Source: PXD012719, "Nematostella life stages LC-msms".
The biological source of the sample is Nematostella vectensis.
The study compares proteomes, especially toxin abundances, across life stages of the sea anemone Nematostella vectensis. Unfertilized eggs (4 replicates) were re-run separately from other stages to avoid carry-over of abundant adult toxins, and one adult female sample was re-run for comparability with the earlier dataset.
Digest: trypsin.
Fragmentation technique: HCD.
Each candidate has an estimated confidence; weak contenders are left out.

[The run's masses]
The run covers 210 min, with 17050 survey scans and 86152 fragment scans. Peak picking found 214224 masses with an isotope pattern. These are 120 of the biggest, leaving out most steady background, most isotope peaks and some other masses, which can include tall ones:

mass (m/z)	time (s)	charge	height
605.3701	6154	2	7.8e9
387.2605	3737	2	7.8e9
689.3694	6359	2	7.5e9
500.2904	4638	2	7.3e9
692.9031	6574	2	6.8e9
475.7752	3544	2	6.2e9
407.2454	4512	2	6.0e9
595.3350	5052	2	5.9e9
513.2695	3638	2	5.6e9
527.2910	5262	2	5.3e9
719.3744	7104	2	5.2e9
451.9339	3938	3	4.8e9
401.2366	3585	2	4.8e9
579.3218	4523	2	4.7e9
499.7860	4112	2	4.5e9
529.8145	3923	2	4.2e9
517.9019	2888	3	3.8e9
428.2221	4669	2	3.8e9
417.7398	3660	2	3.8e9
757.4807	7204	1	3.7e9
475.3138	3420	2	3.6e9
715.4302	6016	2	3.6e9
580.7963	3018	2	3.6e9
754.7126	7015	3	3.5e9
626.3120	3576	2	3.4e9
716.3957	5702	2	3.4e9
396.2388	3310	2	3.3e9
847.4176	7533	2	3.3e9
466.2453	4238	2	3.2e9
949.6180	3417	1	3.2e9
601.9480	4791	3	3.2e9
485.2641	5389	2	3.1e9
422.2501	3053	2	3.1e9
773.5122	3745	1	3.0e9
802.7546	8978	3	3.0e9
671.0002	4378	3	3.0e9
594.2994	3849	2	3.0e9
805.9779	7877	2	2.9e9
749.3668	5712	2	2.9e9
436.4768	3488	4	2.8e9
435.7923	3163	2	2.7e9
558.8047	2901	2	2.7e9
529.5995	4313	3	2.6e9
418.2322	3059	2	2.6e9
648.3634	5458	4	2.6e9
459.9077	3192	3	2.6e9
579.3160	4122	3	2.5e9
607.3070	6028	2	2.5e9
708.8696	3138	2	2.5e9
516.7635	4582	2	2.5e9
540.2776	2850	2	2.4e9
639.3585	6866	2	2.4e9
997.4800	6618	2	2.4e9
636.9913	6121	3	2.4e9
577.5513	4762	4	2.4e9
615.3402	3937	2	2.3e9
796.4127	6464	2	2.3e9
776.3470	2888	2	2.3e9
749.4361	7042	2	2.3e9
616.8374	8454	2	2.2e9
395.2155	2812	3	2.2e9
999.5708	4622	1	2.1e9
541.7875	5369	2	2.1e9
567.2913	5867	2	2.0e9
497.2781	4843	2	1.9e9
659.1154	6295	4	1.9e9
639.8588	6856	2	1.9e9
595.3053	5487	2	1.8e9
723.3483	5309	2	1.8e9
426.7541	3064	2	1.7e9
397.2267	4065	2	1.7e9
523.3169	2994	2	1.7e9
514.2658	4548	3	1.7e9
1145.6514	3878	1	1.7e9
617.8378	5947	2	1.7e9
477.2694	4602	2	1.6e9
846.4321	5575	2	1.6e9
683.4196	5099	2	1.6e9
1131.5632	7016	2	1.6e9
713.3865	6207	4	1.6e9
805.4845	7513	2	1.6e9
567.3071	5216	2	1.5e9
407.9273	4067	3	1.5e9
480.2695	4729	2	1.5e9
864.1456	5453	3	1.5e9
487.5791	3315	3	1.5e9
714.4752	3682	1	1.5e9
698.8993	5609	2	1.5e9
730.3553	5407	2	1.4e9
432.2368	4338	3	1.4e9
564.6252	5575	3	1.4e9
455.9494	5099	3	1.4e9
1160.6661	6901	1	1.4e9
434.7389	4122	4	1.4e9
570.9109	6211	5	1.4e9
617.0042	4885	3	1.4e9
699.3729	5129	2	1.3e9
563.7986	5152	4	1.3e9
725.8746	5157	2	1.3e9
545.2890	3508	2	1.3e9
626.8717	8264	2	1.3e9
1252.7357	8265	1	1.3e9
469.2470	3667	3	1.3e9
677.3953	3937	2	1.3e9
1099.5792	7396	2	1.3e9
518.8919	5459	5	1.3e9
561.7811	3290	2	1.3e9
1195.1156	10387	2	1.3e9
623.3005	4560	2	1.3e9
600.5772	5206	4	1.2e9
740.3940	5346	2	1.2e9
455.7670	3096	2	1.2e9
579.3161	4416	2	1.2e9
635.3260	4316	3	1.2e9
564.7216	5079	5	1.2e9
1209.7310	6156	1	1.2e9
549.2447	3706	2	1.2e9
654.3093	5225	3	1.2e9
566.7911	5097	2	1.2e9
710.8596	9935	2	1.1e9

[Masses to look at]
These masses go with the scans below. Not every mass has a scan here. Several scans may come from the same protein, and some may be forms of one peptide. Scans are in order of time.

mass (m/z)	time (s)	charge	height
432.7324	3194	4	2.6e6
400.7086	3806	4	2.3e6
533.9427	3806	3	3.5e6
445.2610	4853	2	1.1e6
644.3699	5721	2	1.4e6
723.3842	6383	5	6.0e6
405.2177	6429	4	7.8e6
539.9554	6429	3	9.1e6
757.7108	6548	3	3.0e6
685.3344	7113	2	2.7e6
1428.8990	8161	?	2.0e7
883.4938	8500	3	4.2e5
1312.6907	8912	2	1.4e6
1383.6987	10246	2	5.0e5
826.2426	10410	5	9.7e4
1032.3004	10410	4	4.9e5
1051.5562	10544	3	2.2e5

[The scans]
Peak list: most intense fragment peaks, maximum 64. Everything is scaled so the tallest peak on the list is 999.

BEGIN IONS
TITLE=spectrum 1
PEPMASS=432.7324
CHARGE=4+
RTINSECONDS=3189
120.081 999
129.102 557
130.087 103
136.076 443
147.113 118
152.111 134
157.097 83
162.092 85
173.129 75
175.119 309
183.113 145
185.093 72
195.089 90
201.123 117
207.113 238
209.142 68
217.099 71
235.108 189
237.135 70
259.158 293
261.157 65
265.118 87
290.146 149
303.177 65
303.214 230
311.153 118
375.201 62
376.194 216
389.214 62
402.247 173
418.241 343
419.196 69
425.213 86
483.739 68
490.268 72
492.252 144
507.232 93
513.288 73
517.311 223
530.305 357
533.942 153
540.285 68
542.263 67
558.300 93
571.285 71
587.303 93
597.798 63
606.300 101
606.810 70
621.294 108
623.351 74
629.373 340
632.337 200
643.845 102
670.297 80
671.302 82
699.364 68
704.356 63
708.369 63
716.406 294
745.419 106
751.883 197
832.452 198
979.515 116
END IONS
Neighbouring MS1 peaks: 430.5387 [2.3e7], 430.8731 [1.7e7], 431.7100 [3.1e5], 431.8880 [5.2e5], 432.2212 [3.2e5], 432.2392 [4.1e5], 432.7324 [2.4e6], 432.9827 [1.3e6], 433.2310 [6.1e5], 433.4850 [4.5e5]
Annotated peaks:
147.11: y1 +K
303.21: y2 +R
152.11: y2++
418.24: y3 +D
517.31: y4 +V
259.16: y4++
632.34: y5 +D
745.42: y6 +L
832.45: y7 +S
979.52: y8 +F
490.27: y8++
587.30: y10++ +GH
643.85: y11++ +I
708.37: y12++ +E
751.88: y13++ +S
533.94: y14+++ +P
157.10: b3++ +KPS
375.20: b7++
492.25: b9++ +FS
606.30: b11++ +LD
129.10: y1-H2O
130.09: y1-NH3
699.36: y12-H2O++
483.74: b9-NH3++
540.29: b10-NH3++
597.80: b11-NH3++
173.13: internal SL-CO
183.11: internal SL-H2O
185.09: internal PS
195.09: internal GH
201.12: internal SL
207.11: internal FS-CO
217.10: internal FS-H2O
235.11: internal FS
120.08: immonium F
Rank 1: KPSEIGHFSLDVDRK
Reliability: high, 99%

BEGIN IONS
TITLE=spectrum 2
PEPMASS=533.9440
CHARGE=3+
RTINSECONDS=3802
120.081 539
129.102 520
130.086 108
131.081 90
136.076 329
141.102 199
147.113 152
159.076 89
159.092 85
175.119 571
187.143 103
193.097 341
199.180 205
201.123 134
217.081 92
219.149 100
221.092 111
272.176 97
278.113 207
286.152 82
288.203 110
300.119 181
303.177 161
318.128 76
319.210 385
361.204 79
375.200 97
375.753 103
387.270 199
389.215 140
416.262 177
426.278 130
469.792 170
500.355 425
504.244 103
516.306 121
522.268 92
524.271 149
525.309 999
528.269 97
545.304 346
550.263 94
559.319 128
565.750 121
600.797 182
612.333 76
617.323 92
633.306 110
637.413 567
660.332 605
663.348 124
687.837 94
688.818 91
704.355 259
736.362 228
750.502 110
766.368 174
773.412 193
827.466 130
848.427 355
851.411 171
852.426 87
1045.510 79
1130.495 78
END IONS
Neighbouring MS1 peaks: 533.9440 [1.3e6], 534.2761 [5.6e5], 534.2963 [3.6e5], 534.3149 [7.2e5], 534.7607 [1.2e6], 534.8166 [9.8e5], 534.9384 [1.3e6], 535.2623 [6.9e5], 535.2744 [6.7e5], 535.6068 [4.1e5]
Relative to scan 1, this peptide measures about 128.09 Da lighter. Recurring here: scan 1's b7++. Shifted by that mass: that scan's y2 to 175.12 (y1 here), y4 to 389.22 (y3 here), y5 to 504.24 (y4 here), y6 to 617.32 (y5 here), y7 to 704.36 (y6 here).
Annotated peaks:
175.12: y1 +R
389.22: y3 +VD
504.24: y4 +D
617.32: y5 +L
704.36: y6 +S
1045.51: y9 +GHF
687.84: y12++ +SEI
736.36: y13++ +P
612.33: b6
375.20: b7++ +H
528.27: parent-NH3+++
120.08: immonium F
Rank 1: KPSEIGHFSLDVDR
Reliability: high, 99%

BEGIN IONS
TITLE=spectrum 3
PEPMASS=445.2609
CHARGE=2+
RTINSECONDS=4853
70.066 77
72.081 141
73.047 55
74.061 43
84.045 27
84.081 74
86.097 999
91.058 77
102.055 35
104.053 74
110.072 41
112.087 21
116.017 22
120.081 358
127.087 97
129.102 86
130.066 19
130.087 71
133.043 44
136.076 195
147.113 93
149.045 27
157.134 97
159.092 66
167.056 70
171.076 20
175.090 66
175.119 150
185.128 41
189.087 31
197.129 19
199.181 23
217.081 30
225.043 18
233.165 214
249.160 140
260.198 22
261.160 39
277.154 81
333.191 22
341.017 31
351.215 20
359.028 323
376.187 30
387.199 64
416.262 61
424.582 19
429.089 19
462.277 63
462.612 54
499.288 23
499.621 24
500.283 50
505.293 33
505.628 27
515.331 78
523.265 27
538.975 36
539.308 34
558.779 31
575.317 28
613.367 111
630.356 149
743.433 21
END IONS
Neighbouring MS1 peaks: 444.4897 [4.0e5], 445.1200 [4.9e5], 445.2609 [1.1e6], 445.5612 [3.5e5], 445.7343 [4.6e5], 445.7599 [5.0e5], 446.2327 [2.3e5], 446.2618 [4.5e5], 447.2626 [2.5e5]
Annotated peaks:
175.12: y1 +R
387.20: y3 +PD
500.28: y4 +L
613.37: y5 +L
277.15: b2 +LY
249.16: a2
70.07: immonium P
86.10: immonium L/I
112.09: immonium R-NH3
136.08: immonium Y
Rank 1: LYLLPDR
Reliability: fairly high, 90%

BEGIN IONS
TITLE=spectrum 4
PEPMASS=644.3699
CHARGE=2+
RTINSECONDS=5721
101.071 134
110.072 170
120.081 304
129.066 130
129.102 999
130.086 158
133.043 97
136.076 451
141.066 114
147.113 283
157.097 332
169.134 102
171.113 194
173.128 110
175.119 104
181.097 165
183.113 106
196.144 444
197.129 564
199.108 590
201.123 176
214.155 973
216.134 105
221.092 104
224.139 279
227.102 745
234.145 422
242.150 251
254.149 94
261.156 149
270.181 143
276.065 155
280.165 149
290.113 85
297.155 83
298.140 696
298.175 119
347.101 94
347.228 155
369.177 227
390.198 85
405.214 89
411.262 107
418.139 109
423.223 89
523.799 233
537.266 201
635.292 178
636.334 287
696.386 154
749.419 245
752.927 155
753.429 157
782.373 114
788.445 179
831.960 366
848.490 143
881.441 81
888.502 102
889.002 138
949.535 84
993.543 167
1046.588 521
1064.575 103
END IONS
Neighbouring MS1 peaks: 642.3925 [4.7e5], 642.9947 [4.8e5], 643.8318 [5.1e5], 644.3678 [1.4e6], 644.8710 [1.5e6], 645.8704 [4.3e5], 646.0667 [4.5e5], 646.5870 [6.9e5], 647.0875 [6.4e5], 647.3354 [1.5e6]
Annotated peaks:
147.11: y1 +K
261.16: y3 +GG
390.20: y4 +E
537.27: y5 +F
636.33: y6 +V
749.42: y7 +I
848.49: y8 +V
949.54: y9 +T
1046.59: y10 +P
523.80: y10++
242.15: b2 +QL
129.10: y1-H2O
130.09: y1-NH3
224.14: b2-H2O
423.22: b4-NH3
101.07: a1
214.16: a2
280.17: internal PTV-H2O
298.18: internal PTV
411.26: internal LPTV
120.08: immonium F
Rank 1: QLPTVIVFEGGK
Reliability: high, 99%

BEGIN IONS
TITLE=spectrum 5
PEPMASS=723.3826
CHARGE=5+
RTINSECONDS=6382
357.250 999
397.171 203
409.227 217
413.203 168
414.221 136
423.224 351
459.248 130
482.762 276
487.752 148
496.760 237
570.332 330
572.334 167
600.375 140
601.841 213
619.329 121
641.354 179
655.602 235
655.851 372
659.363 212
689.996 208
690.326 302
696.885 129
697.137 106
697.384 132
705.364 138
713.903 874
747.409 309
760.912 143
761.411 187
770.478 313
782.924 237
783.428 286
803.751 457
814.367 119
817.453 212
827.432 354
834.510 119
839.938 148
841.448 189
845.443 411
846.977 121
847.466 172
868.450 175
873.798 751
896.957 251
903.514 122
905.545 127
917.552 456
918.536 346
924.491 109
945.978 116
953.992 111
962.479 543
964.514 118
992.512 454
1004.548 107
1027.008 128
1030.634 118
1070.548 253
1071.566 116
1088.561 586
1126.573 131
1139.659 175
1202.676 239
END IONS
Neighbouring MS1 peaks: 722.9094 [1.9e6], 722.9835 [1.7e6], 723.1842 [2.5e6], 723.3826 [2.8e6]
Annotated peaks:
834.51: y8
905.55: y9 +A
1139.66: y11 +PH
570.33: y11++
747.41: y14++ +PQE
782.92: y15++ +A
846.98: y16++ +K
903.51: y17++ +L
1004.55: y19++ +SD
803.75: y23+++
841.45: y24+++ +L
873.80: y25+++ +P
459.25: b4
572.33: b5 +L
659.36: b6 +S
845.44: b7 +W
423.22: b7++
992.51: b8 +F
496.76: b8++
641.35: b6-H2O
827.43: b7-H2O
414.22: b7-H2O++
487.75: b8-H2O++
817.45: a7
964.51: a8
413.20: internal PLSD
783.43: y15++ 13C
Rank 1: AHLHLSWFPLSDQASDLKAPQEPHASVAALFVK at M+2
Reliability: fairly high, 90%

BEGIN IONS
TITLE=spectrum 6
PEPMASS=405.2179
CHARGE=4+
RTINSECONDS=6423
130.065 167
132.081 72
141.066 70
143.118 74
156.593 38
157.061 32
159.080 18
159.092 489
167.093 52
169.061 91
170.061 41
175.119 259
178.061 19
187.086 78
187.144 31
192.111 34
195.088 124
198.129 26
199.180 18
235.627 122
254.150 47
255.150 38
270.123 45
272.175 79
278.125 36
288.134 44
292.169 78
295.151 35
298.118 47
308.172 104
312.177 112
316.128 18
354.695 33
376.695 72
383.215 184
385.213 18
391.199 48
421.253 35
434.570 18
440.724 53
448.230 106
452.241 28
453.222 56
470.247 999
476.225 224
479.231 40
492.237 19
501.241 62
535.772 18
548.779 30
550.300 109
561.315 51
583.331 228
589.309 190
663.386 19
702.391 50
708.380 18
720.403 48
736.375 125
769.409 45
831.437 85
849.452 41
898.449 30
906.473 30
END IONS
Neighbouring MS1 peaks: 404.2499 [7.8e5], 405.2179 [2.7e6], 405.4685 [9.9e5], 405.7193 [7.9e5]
Annotated peaks:
175.12: y1 +R
312.18: y2 +H
156.59: y2++
383.22: y3 +A
192.11: y3++
470.25: y4 +S
235.63: y4++
583.33: y5 +I
292.17: y5++
769.41: y6 +W
385.21: y6++
898.45: y7 +E
720.40: b7
849.45: b8 +E
295.15: y2-NH3
452.24: y4-H2O
453.22: y4-NH3
376.70: y6-NH3++
440.72: y7-H2O++
169.06: b2-H2O
476.23: b5-H2O
589.31: b6-H2O
702.39: b7-H2O
831.44: b8-H2O
167.09: internal GH-CO
195.09: internal GH
288.13: internal EW-CO
298.12: internal EW-H2O
308.17: internal LGH
316.13: internal EW
421.25: internal LGHL
159.09: immonium W
Rank 1: EGLGHLLEWISAHR
Reliability: high, 99%

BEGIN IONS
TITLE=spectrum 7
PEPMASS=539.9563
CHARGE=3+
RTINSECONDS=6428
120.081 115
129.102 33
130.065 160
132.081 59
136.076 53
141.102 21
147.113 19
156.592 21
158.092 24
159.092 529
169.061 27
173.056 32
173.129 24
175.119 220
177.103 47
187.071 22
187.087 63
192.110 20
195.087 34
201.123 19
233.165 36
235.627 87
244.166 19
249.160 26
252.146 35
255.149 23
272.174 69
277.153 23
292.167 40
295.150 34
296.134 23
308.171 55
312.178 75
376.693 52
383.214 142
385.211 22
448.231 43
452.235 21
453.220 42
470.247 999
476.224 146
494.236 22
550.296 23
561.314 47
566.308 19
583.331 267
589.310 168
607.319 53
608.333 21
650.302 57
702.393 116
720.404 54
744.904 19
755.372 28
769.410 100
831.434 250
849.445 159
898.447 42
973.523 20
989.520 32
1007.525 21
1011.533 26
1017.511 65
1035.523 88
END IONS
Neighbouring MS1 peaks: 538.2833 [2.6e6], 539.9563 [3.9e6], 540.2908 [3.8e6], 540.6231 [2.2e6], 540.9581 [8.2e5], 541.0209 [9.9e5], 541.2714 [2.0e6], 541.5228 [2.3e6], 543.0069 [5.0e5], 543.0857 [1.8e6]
Same neutral mass as scan 6, at another charge and at about the same time. Recurring here: that scan's y3++, y4, y4++, y5, y5++, y6, y6++ and y7.
Annotated peaks:
175.12: y1 +R
312.18: y2 +H
156.59: y2++
383.21: y3 +A
192.11: y3++
470.25: y4 +S
235.63: y4++
583.33: y5 +I
292.17: y5++
769.41: y6 +W
385.21: y6++
898.45: y7 +E
1011.53: y8 +L
744.90: y13++
187.07: b2 +EG
494.24: b5 +LGH
607.32: b6 +L
720.40: b7 +L
849.45: b8 +E
1035.52: b9 +W
158.09: y1-NH3
295.15: y2-NH3
452.24: y4-H2O
453.22: y4-NH3
566.31: y5-NH3
376.69: y6-NH3++
169.06: b2-H2O
476.22: b5-H2O
589.31: b6-H2O
702.39: b7-H2O
831.43: b8-H2O
1017.51: b9-H2O
1007.53: a9
173.13: internal IS-CO
195.09: internal GH
201.12: internal IS
296.13: internal SAH
308.17: internal LGH
159.09: immonium W
Rank 1: EGLGHLLEWISAHR
Reliability: high, 99%

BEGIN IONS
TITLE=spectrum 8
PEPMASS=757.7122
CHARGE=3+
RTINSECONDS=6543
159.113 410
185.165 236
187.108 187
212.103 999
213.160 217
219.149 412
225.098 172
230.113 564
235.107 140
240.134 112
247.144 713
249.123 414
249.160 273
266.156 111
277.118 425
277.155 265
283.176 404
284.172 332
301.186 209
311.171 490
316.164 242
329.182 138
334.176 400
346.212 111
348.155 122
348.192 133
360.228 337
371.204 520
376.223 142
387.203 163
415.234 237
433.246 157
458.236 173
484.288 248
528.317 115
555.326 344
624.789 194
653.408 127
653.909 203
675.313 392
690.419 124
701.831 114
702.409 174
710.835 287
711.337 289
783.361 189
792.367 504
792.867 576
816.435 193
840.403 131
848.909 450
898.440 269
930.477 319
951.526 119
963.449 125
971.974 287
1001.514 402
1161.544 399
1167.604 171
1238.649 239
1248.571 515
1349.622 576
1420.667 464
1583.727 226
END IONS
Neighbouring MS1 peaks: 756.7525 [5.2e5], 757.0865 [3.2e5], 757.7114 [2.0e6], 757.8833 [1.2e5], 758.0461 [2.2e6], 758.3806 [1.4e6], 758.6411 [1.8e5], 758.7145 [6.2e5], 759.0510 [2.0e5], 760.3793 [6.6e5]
Annotated peaks:
284.17: y2 +HK
371.20: y3 +S
484.29: y4 +L
555.33: y5 +A
816.44: y7 +NF
930.48: y8 +N
1001.51: y9 +A
1161.54: y10 +C(cam)
1248.57: y11 +S
624.79: y11++
1349.62: y12 +T
675.31: y12++
1420.67: y13 +A
710.84: y13++
1583.73: y14 +Y
792.37: y14++
848.91: y15++ +L
898.44: y16++ +V
971.97: y17++ +F
230.11: b3 +AAS
329.18: b4 +V
701.83: y13-H2O++
783.36: y14-H2O++
840.40: y15-NH3++
212.10: b3-H2O
311.17: b4-H2O
458.24: b5-H2O
301.19: a4
159.11: internal SV-CO
185.17: internal VL-CO
187.11: internal SV
213.16: internal VL
219.15: internal VF-CO
225.10: internal SH
235.11: internal YA
247.14: internal VF
249.16: internal LY-CO
277.16: internal LY
316.16: internal SVF-H2O
334.18: internal SVF
346.21: internal VFV
348.19: internal LYA
360.23: internal FVL
376.22: internal VLY
433.25: internal SVFV
711.34: y13++ 13C
792.87: y14++ 13C
Rank 1: AASVFVLYATSC(cam)ANNFALSHK
Reliability: high, 99%

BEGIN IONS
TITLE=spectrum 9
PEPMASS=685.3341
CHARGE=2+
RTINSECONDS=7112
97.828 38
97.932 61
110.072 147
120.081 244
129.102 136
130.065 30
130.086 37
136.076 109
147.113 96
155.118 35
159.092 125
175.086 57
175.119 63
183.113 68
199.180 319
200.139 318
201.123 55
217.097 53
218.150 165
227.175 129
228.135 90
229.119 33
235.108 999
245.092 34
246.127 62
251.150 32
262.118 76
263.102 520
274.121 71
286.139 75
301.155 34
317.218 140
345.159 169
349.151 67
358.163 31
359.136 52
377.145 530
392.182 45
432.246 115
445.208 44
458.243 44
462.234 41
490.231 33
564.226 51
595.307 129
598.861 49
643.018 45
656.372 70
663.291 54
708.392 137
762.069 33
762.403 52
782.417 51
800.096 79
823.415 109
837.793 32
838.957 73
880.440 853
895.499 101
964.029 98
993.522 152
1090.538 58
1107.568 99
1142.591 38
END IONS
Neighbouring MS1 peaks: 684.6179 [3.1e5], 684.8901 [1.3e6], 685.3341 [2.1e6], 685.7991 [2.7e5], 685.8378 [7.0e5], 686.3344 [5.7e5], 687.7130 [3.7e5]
Annotated peaks:
147.11: y1 +K
218.15: y2 +A
317.22: y3 +V
432.25: y4 +D
595.31: y5 +Y
708.39: y6 +L
823.42: y7 +D
880.44: y8 +G
993.52: y9 +I
1107.57: y10 +N
263.10: b2 +DF
377.15: b3 +N
490.23: b4 +I
129.10: y1-H2O
130.09: y1-NH3
200.14: y2-H2O
201.12: y2-NH3
1090.54: y10-NH3
245.09: b2-H2O
359.14: b3-H2O
235.11: a2
349.15: a3
462.23: a4
228.14: internal NI
229.12: internal DL
262.12: internal FN
286.14: internal IGD
392.18: internal DLY
120.08: immonium F
136.08: immonium Y
Rank 1: DFNIGDLYDVAK
Reliability: high, 99%

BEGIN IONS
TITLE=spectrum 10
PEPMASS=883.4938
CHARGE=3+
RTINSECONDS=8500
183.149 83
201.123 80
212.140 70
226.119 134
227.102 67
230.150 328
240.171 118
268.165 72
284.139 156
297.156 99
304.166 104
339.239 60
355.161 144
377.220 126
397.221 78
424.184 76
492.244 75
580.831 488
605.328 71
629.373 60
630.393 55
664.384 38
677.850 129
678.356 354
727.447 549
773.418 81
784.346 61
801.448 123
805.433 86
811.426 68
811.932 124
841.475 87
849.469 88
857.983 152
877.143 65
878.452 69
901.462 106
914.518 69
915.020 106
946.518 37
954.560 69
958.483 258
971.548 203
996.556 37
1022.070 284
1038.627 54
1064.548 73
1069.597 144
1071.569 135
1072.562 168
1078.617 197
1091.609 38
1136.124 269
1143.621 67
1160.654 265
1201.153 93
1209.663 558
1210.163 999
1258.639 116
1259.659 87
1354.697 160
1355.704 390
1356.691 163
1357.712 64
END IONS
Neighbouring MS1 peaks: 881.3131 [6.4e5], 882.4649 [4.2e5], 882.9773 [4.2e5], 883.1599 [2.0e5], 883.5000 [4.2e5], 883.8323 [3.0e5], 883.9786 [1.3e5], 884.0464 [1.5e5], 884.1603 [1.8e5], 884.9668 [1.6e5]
Annotated peaks:
801.45: y14++
857.98: y15++ +L
914.52: y16++ +L
971.55: y17++ +N
1022.07: y18++ +T
1078.62: y19++ +L
1136.12: y20++ +D
1209.66: y21++ +F
230.15: b2 +TK
377.22: b3 +F
492.24: b4 +D
605.33: b5 +L
580.83: b10++
996.56: y9-NH3
1258.64: y11-NH3
849.47: y15-NH3++
1069.60: y19-H2O++
1201.15: y21-NH3++
212.14: b2-H2O
1143.62: b10-NH3
877.14: parent-H2O+++
268.17: internal PGL
915.02: y16++ 13C
1210.16: y21++ 13C
Rank 1: TKFDLTNLLNVLDFPGLNSTLRR at M+1
Reliability: fairly high, 90%

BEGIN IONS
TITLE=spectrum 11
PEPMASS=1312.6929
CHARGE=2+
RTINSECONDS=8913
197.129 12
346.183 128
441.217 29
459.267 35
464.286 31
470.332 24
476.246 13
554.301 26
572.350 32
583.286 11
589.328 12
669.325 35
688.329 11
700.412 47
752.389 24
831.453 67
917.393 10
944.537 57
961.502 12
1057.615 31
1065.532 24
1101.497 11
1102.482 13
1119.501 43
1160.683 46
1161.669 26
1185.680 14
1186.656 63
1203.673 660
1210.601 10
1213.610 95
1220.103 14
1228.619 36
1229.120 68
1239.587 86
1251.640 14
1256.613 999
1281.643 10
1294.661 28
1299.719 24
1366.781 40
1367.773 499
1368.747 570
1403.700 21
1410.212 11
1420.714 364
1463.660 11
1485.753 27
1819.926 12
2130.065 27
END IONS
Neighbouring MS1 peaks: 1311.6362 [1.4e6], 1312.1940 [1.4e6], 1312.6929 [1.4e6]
Annotated peaks: none
Rank 1: none found

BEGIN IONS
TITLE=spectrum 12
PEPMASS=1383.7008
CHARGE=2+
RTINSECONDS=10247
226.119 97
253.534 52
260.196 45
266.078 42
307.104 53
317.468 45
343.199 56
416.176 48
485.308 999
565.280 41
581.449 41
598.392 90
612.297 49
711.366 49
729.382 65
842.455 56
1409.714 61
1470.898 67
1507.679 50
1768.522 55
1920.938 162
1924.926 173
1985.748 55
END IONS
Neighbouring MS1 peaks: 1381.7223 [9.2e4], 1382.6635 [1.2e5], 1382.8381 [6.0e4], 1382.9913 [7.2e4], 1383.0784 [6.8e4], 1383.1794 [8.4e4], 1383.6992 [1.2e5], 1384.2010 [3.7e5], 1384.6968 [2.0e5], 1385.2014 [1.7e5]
Annotated peaks:
260.20: y2 +LK
485.31: y4 +PQ
598.39: y5 +I
1409.71: y11
1924.93: y16
343.20: b3 +TLQ
729.38: b7
842.46: b8 +I
612.30: b6-H2O
711.37: b7-H2O
226.12: internal PQ
416.18: internal QATD
Rank 1: TLQATDVISALEDMEFEQFIPQLK
Reliability: fairly high, 90%

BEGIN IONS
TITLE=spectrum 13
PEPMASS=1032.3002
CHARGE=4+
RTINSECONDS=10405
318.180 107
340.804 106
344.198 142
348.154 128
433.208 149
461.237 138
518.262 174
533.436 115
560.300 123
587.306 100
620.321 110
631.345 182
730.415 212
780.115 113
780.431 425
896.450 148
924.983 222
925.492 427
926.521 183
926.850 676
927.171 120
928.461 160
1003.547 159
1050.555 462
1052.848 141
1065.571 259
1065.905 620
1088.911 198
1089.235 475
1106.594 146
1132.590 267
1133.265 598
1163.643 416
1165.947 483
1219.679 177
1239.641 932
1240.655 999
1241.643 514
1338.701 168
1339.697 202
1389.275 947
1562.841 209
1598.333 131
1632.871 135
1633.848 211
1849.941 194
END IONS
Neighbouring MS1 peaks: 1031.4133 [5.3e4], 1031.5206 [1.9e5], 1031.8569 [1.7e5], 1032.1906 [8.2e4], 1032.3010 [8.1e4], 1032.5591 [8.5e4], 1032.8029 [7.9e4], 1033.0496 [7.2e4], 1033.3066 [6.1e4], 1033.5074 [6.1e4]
Annotated peaks:
780.43: y6
924.98: y15++
1106.59: y18++ +LHL
1219.68: y20++ +IL
1389.28: y23++ +PLE
926.52: y23+++
1632.87: y28++
1088.91: y28+++
1132.59: y29+++ +M
518.26: b5
631.35: b6 +I
730.42: b7 +V
1003.55: b10 +MAA
344.20: internal IVM
348.15: internal AEF
461.24: internal IAEF
925.49: y15++ 13C
926.85: y23+++ 13C
Rank 1: GIAEFIVMAADTEPLEILLHLPLLC(cam)EDKNVPYVFVR at M+1
Reliability: fairly high, 85%

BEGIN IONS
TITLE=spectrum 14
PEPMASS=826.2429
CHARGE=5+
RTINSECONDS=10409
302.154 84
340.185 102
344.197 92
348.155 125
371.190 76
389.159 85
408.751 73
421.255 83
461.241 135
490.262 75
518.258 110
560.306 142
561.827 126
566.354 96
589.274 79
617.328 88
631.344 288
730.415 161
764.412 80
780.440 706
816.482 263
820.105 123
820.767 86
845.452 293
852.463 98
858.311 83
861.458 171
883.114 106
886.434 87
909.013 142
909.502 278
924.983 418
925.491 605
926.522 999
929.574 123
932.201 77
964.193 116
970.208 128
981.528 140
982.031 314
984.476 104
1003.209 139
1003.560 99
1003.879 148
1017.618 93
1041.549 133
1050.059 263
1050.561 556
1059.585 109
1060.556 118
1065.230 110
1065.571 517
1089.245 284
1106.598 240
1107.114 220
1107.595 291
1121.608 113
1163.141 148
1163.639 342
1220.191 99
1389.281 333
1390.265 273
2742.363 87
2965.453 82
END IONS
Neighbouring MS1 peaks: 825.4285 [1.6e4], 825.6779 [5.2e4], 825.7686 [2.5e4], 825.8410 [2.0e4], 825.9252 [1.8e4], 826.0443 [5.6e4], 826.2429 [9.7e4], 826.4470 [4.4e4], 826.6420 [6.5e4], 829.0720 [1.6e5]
Annotated peaks:
421.26: y3 +FVR
780.44: y6 +PYV
924.98: y15++
981.53: y16++ +L
1050.06: y17++ +H
1106.60: y18++ +L
1163.14: y19++ +L
1389.28: y23++
926.52: y23+++
1003.21: y25+++ +TE
1041.55: y26+++ +D
1065.23: y27+++ +A
371.19: b4
518.26: b5 +F
631.34: b6 +I
730.42: b7 +V
861.46: b8 +M
490.26: a5
302.15: internal VMA
340.19: internal EPL
344.20: internal IVM
348.16: internal AEF
461.24: internal IAEF
566.35: internal PLEIL
925.49: y15++ 13C
982.03: y16++ 13C
1050.56: y17++ 13C
1065.57: y27+++ 13C
1163.64: y19++ 13C
Rank 1: GIAEFIVMAADTEPLEILLHLPLLC(cam)EDKNVPYVFVR at M+2
Reliability: fairly high, 90%

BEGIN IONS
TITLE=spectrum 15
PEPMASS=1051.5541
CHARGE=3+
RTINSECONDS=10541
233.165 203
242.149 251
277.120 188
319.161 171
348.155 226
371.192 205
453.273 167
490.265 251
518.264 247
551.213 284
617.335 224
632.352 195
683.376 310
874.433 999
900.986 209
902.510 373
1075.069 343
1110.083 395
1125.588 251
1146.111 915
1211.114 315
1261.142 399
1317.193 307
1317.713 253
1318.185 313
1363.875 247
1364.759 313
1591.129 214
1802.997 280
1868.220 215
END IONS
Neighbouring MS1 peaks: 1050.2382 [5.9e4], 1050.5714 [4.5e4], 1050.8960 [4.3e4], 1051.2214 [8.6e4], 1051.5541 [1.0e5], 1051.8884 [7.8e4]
Annotated peaks:
551.21: y4
874.43: y7 +PLL
1803.00: y15
1110.08: y19++
1211.11: y21++ +MA
1317.19: y23++ +IV
242.15: b3 +GIA
371.19: b4 +E
518.26: b5 +F
490.27: a5
348.16: internal AEF
453.27: internal PLEI
Rank 1: GIAEFIVMAADTEPLEILLHLPLLC(cam)EDK at M+2
Reliability: fairly high, 90%

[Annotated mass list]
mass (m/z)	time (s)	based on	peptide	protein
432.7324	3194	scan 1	KPSEIGHFSLDVDRK	Decapping nuclease (A7T2Z4)
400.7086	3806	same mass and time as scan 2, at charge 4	KPSEIGHFSLDVDR	Decapping nuclease (A7T2Z4)
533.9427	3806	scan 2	KPSEIGHFSLDVDR	Decapping nuclease (A7T2Z4)
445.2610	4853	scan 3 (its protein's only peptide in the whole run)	LYLLPDR	Uncharacterized protein (A7RQE8) (rests on one peptide)
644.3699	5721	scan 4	QLPTVIVFEGGK	Thioredoxin domain-containing protein (A7RXF6)
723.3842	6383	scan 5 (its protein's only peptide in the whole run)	AHLHLSWFPLSDQASDLKAPQEPHASVAALFVK at M+2	Uncharacterized protein (A7RQE8) (rests on one peptide)
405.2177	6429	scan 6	EGLGHLLEWISAHR	Decapping nuclease (A7T2Z4)
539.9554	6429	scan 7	EGLGHLLEWISAHR	Decapping nuclease (A7T2Z4)
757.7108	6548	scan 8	AASVFVLYATSC(cam)ANNFALSHK	DNA polymerase epsilon subunit 3 (A7SG28)
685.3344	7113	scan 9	DFNIGDLYDVAK	Thioredoxin domain-containing protein (A7RXF6)
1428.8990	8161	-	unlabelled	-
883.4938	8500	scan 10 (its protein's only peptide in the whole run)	TKFDLTNLLNVLDFPGLNSTLRR at M+1	Uncharacterized protein (A7RQE8) (rests on one peptide)
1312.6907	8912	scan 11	unlabelled	-
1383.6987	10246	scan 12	TLQATDVISALEDMEFEQFIPQLK	DNA polymerase epsilon subunit 3 (A7SG28)
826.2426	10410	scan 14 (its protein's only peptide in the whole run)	GIAEFIVMAADTEPLEILLHLPLLC(cam)EDKNVPYVFVR at M+2	Ribosomal protein eL8/eL30/eS12/Gadd45 domain-containing protein (A7SHG4) (rests on one peptide)
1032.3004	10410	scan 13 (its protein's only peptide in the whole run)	GIAEFIVMAADTEPLEILLHLPLLC(cam)EDKNVPYVFVR at M+1	Ribosomal protein eL8/eL30/eS12/Gadd45 domain-containing protein (A7SHG4) (rests on one peptide)
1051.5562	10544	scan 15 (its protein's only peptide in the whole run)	GIAEFIVMAADTEPLEILLHLPLLC(cam)EDK at M+2	Ribosomal protein eL8/eL30/eS12/Gadd45 domain-containing protein (A7SHG4) (rests on one peptide)

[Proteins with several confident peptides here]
- Scans 1, 2, 6 and 7: 3 peptides of Decapping nuclease (NEMVEDRAFT_v1g143699, A7T2Z4). These scans cover residues 10-24 and 61-74 of its 356 residues.
- Scans 3, 5 and 10: 3 peptides of Uncharacterized protein (NEMVEDRAFT_v1g239955, A7RQE8). These scans cover residues 237-259, 408-440 and 683-689 of its 767 residues.
- Scans 4 and 9: 2 peptides of Thioredoxin domain-containing protein (NEMVEDRAFT_v1g236721, A7RXF6). These scans cover residues 206-217 and 244-255 of its 272 residues.
- Scans 8 and 12: 2 peptides of DNA polymerase epsilon subunit 3 (NEMVEDRAFT_v1g170236, A7SG28). These scans cover residues 40-60 and 63-86 of its 149 residues.
- Scans 13, 14 and 15: 2 peptides of Ribosomal protein eL8/eL30/eS12/Gadd45 domain-containing protein (NEMVEDRAFT_v1g170685, A7SHG4). These scans cover residues 49-84 of its 128 residues.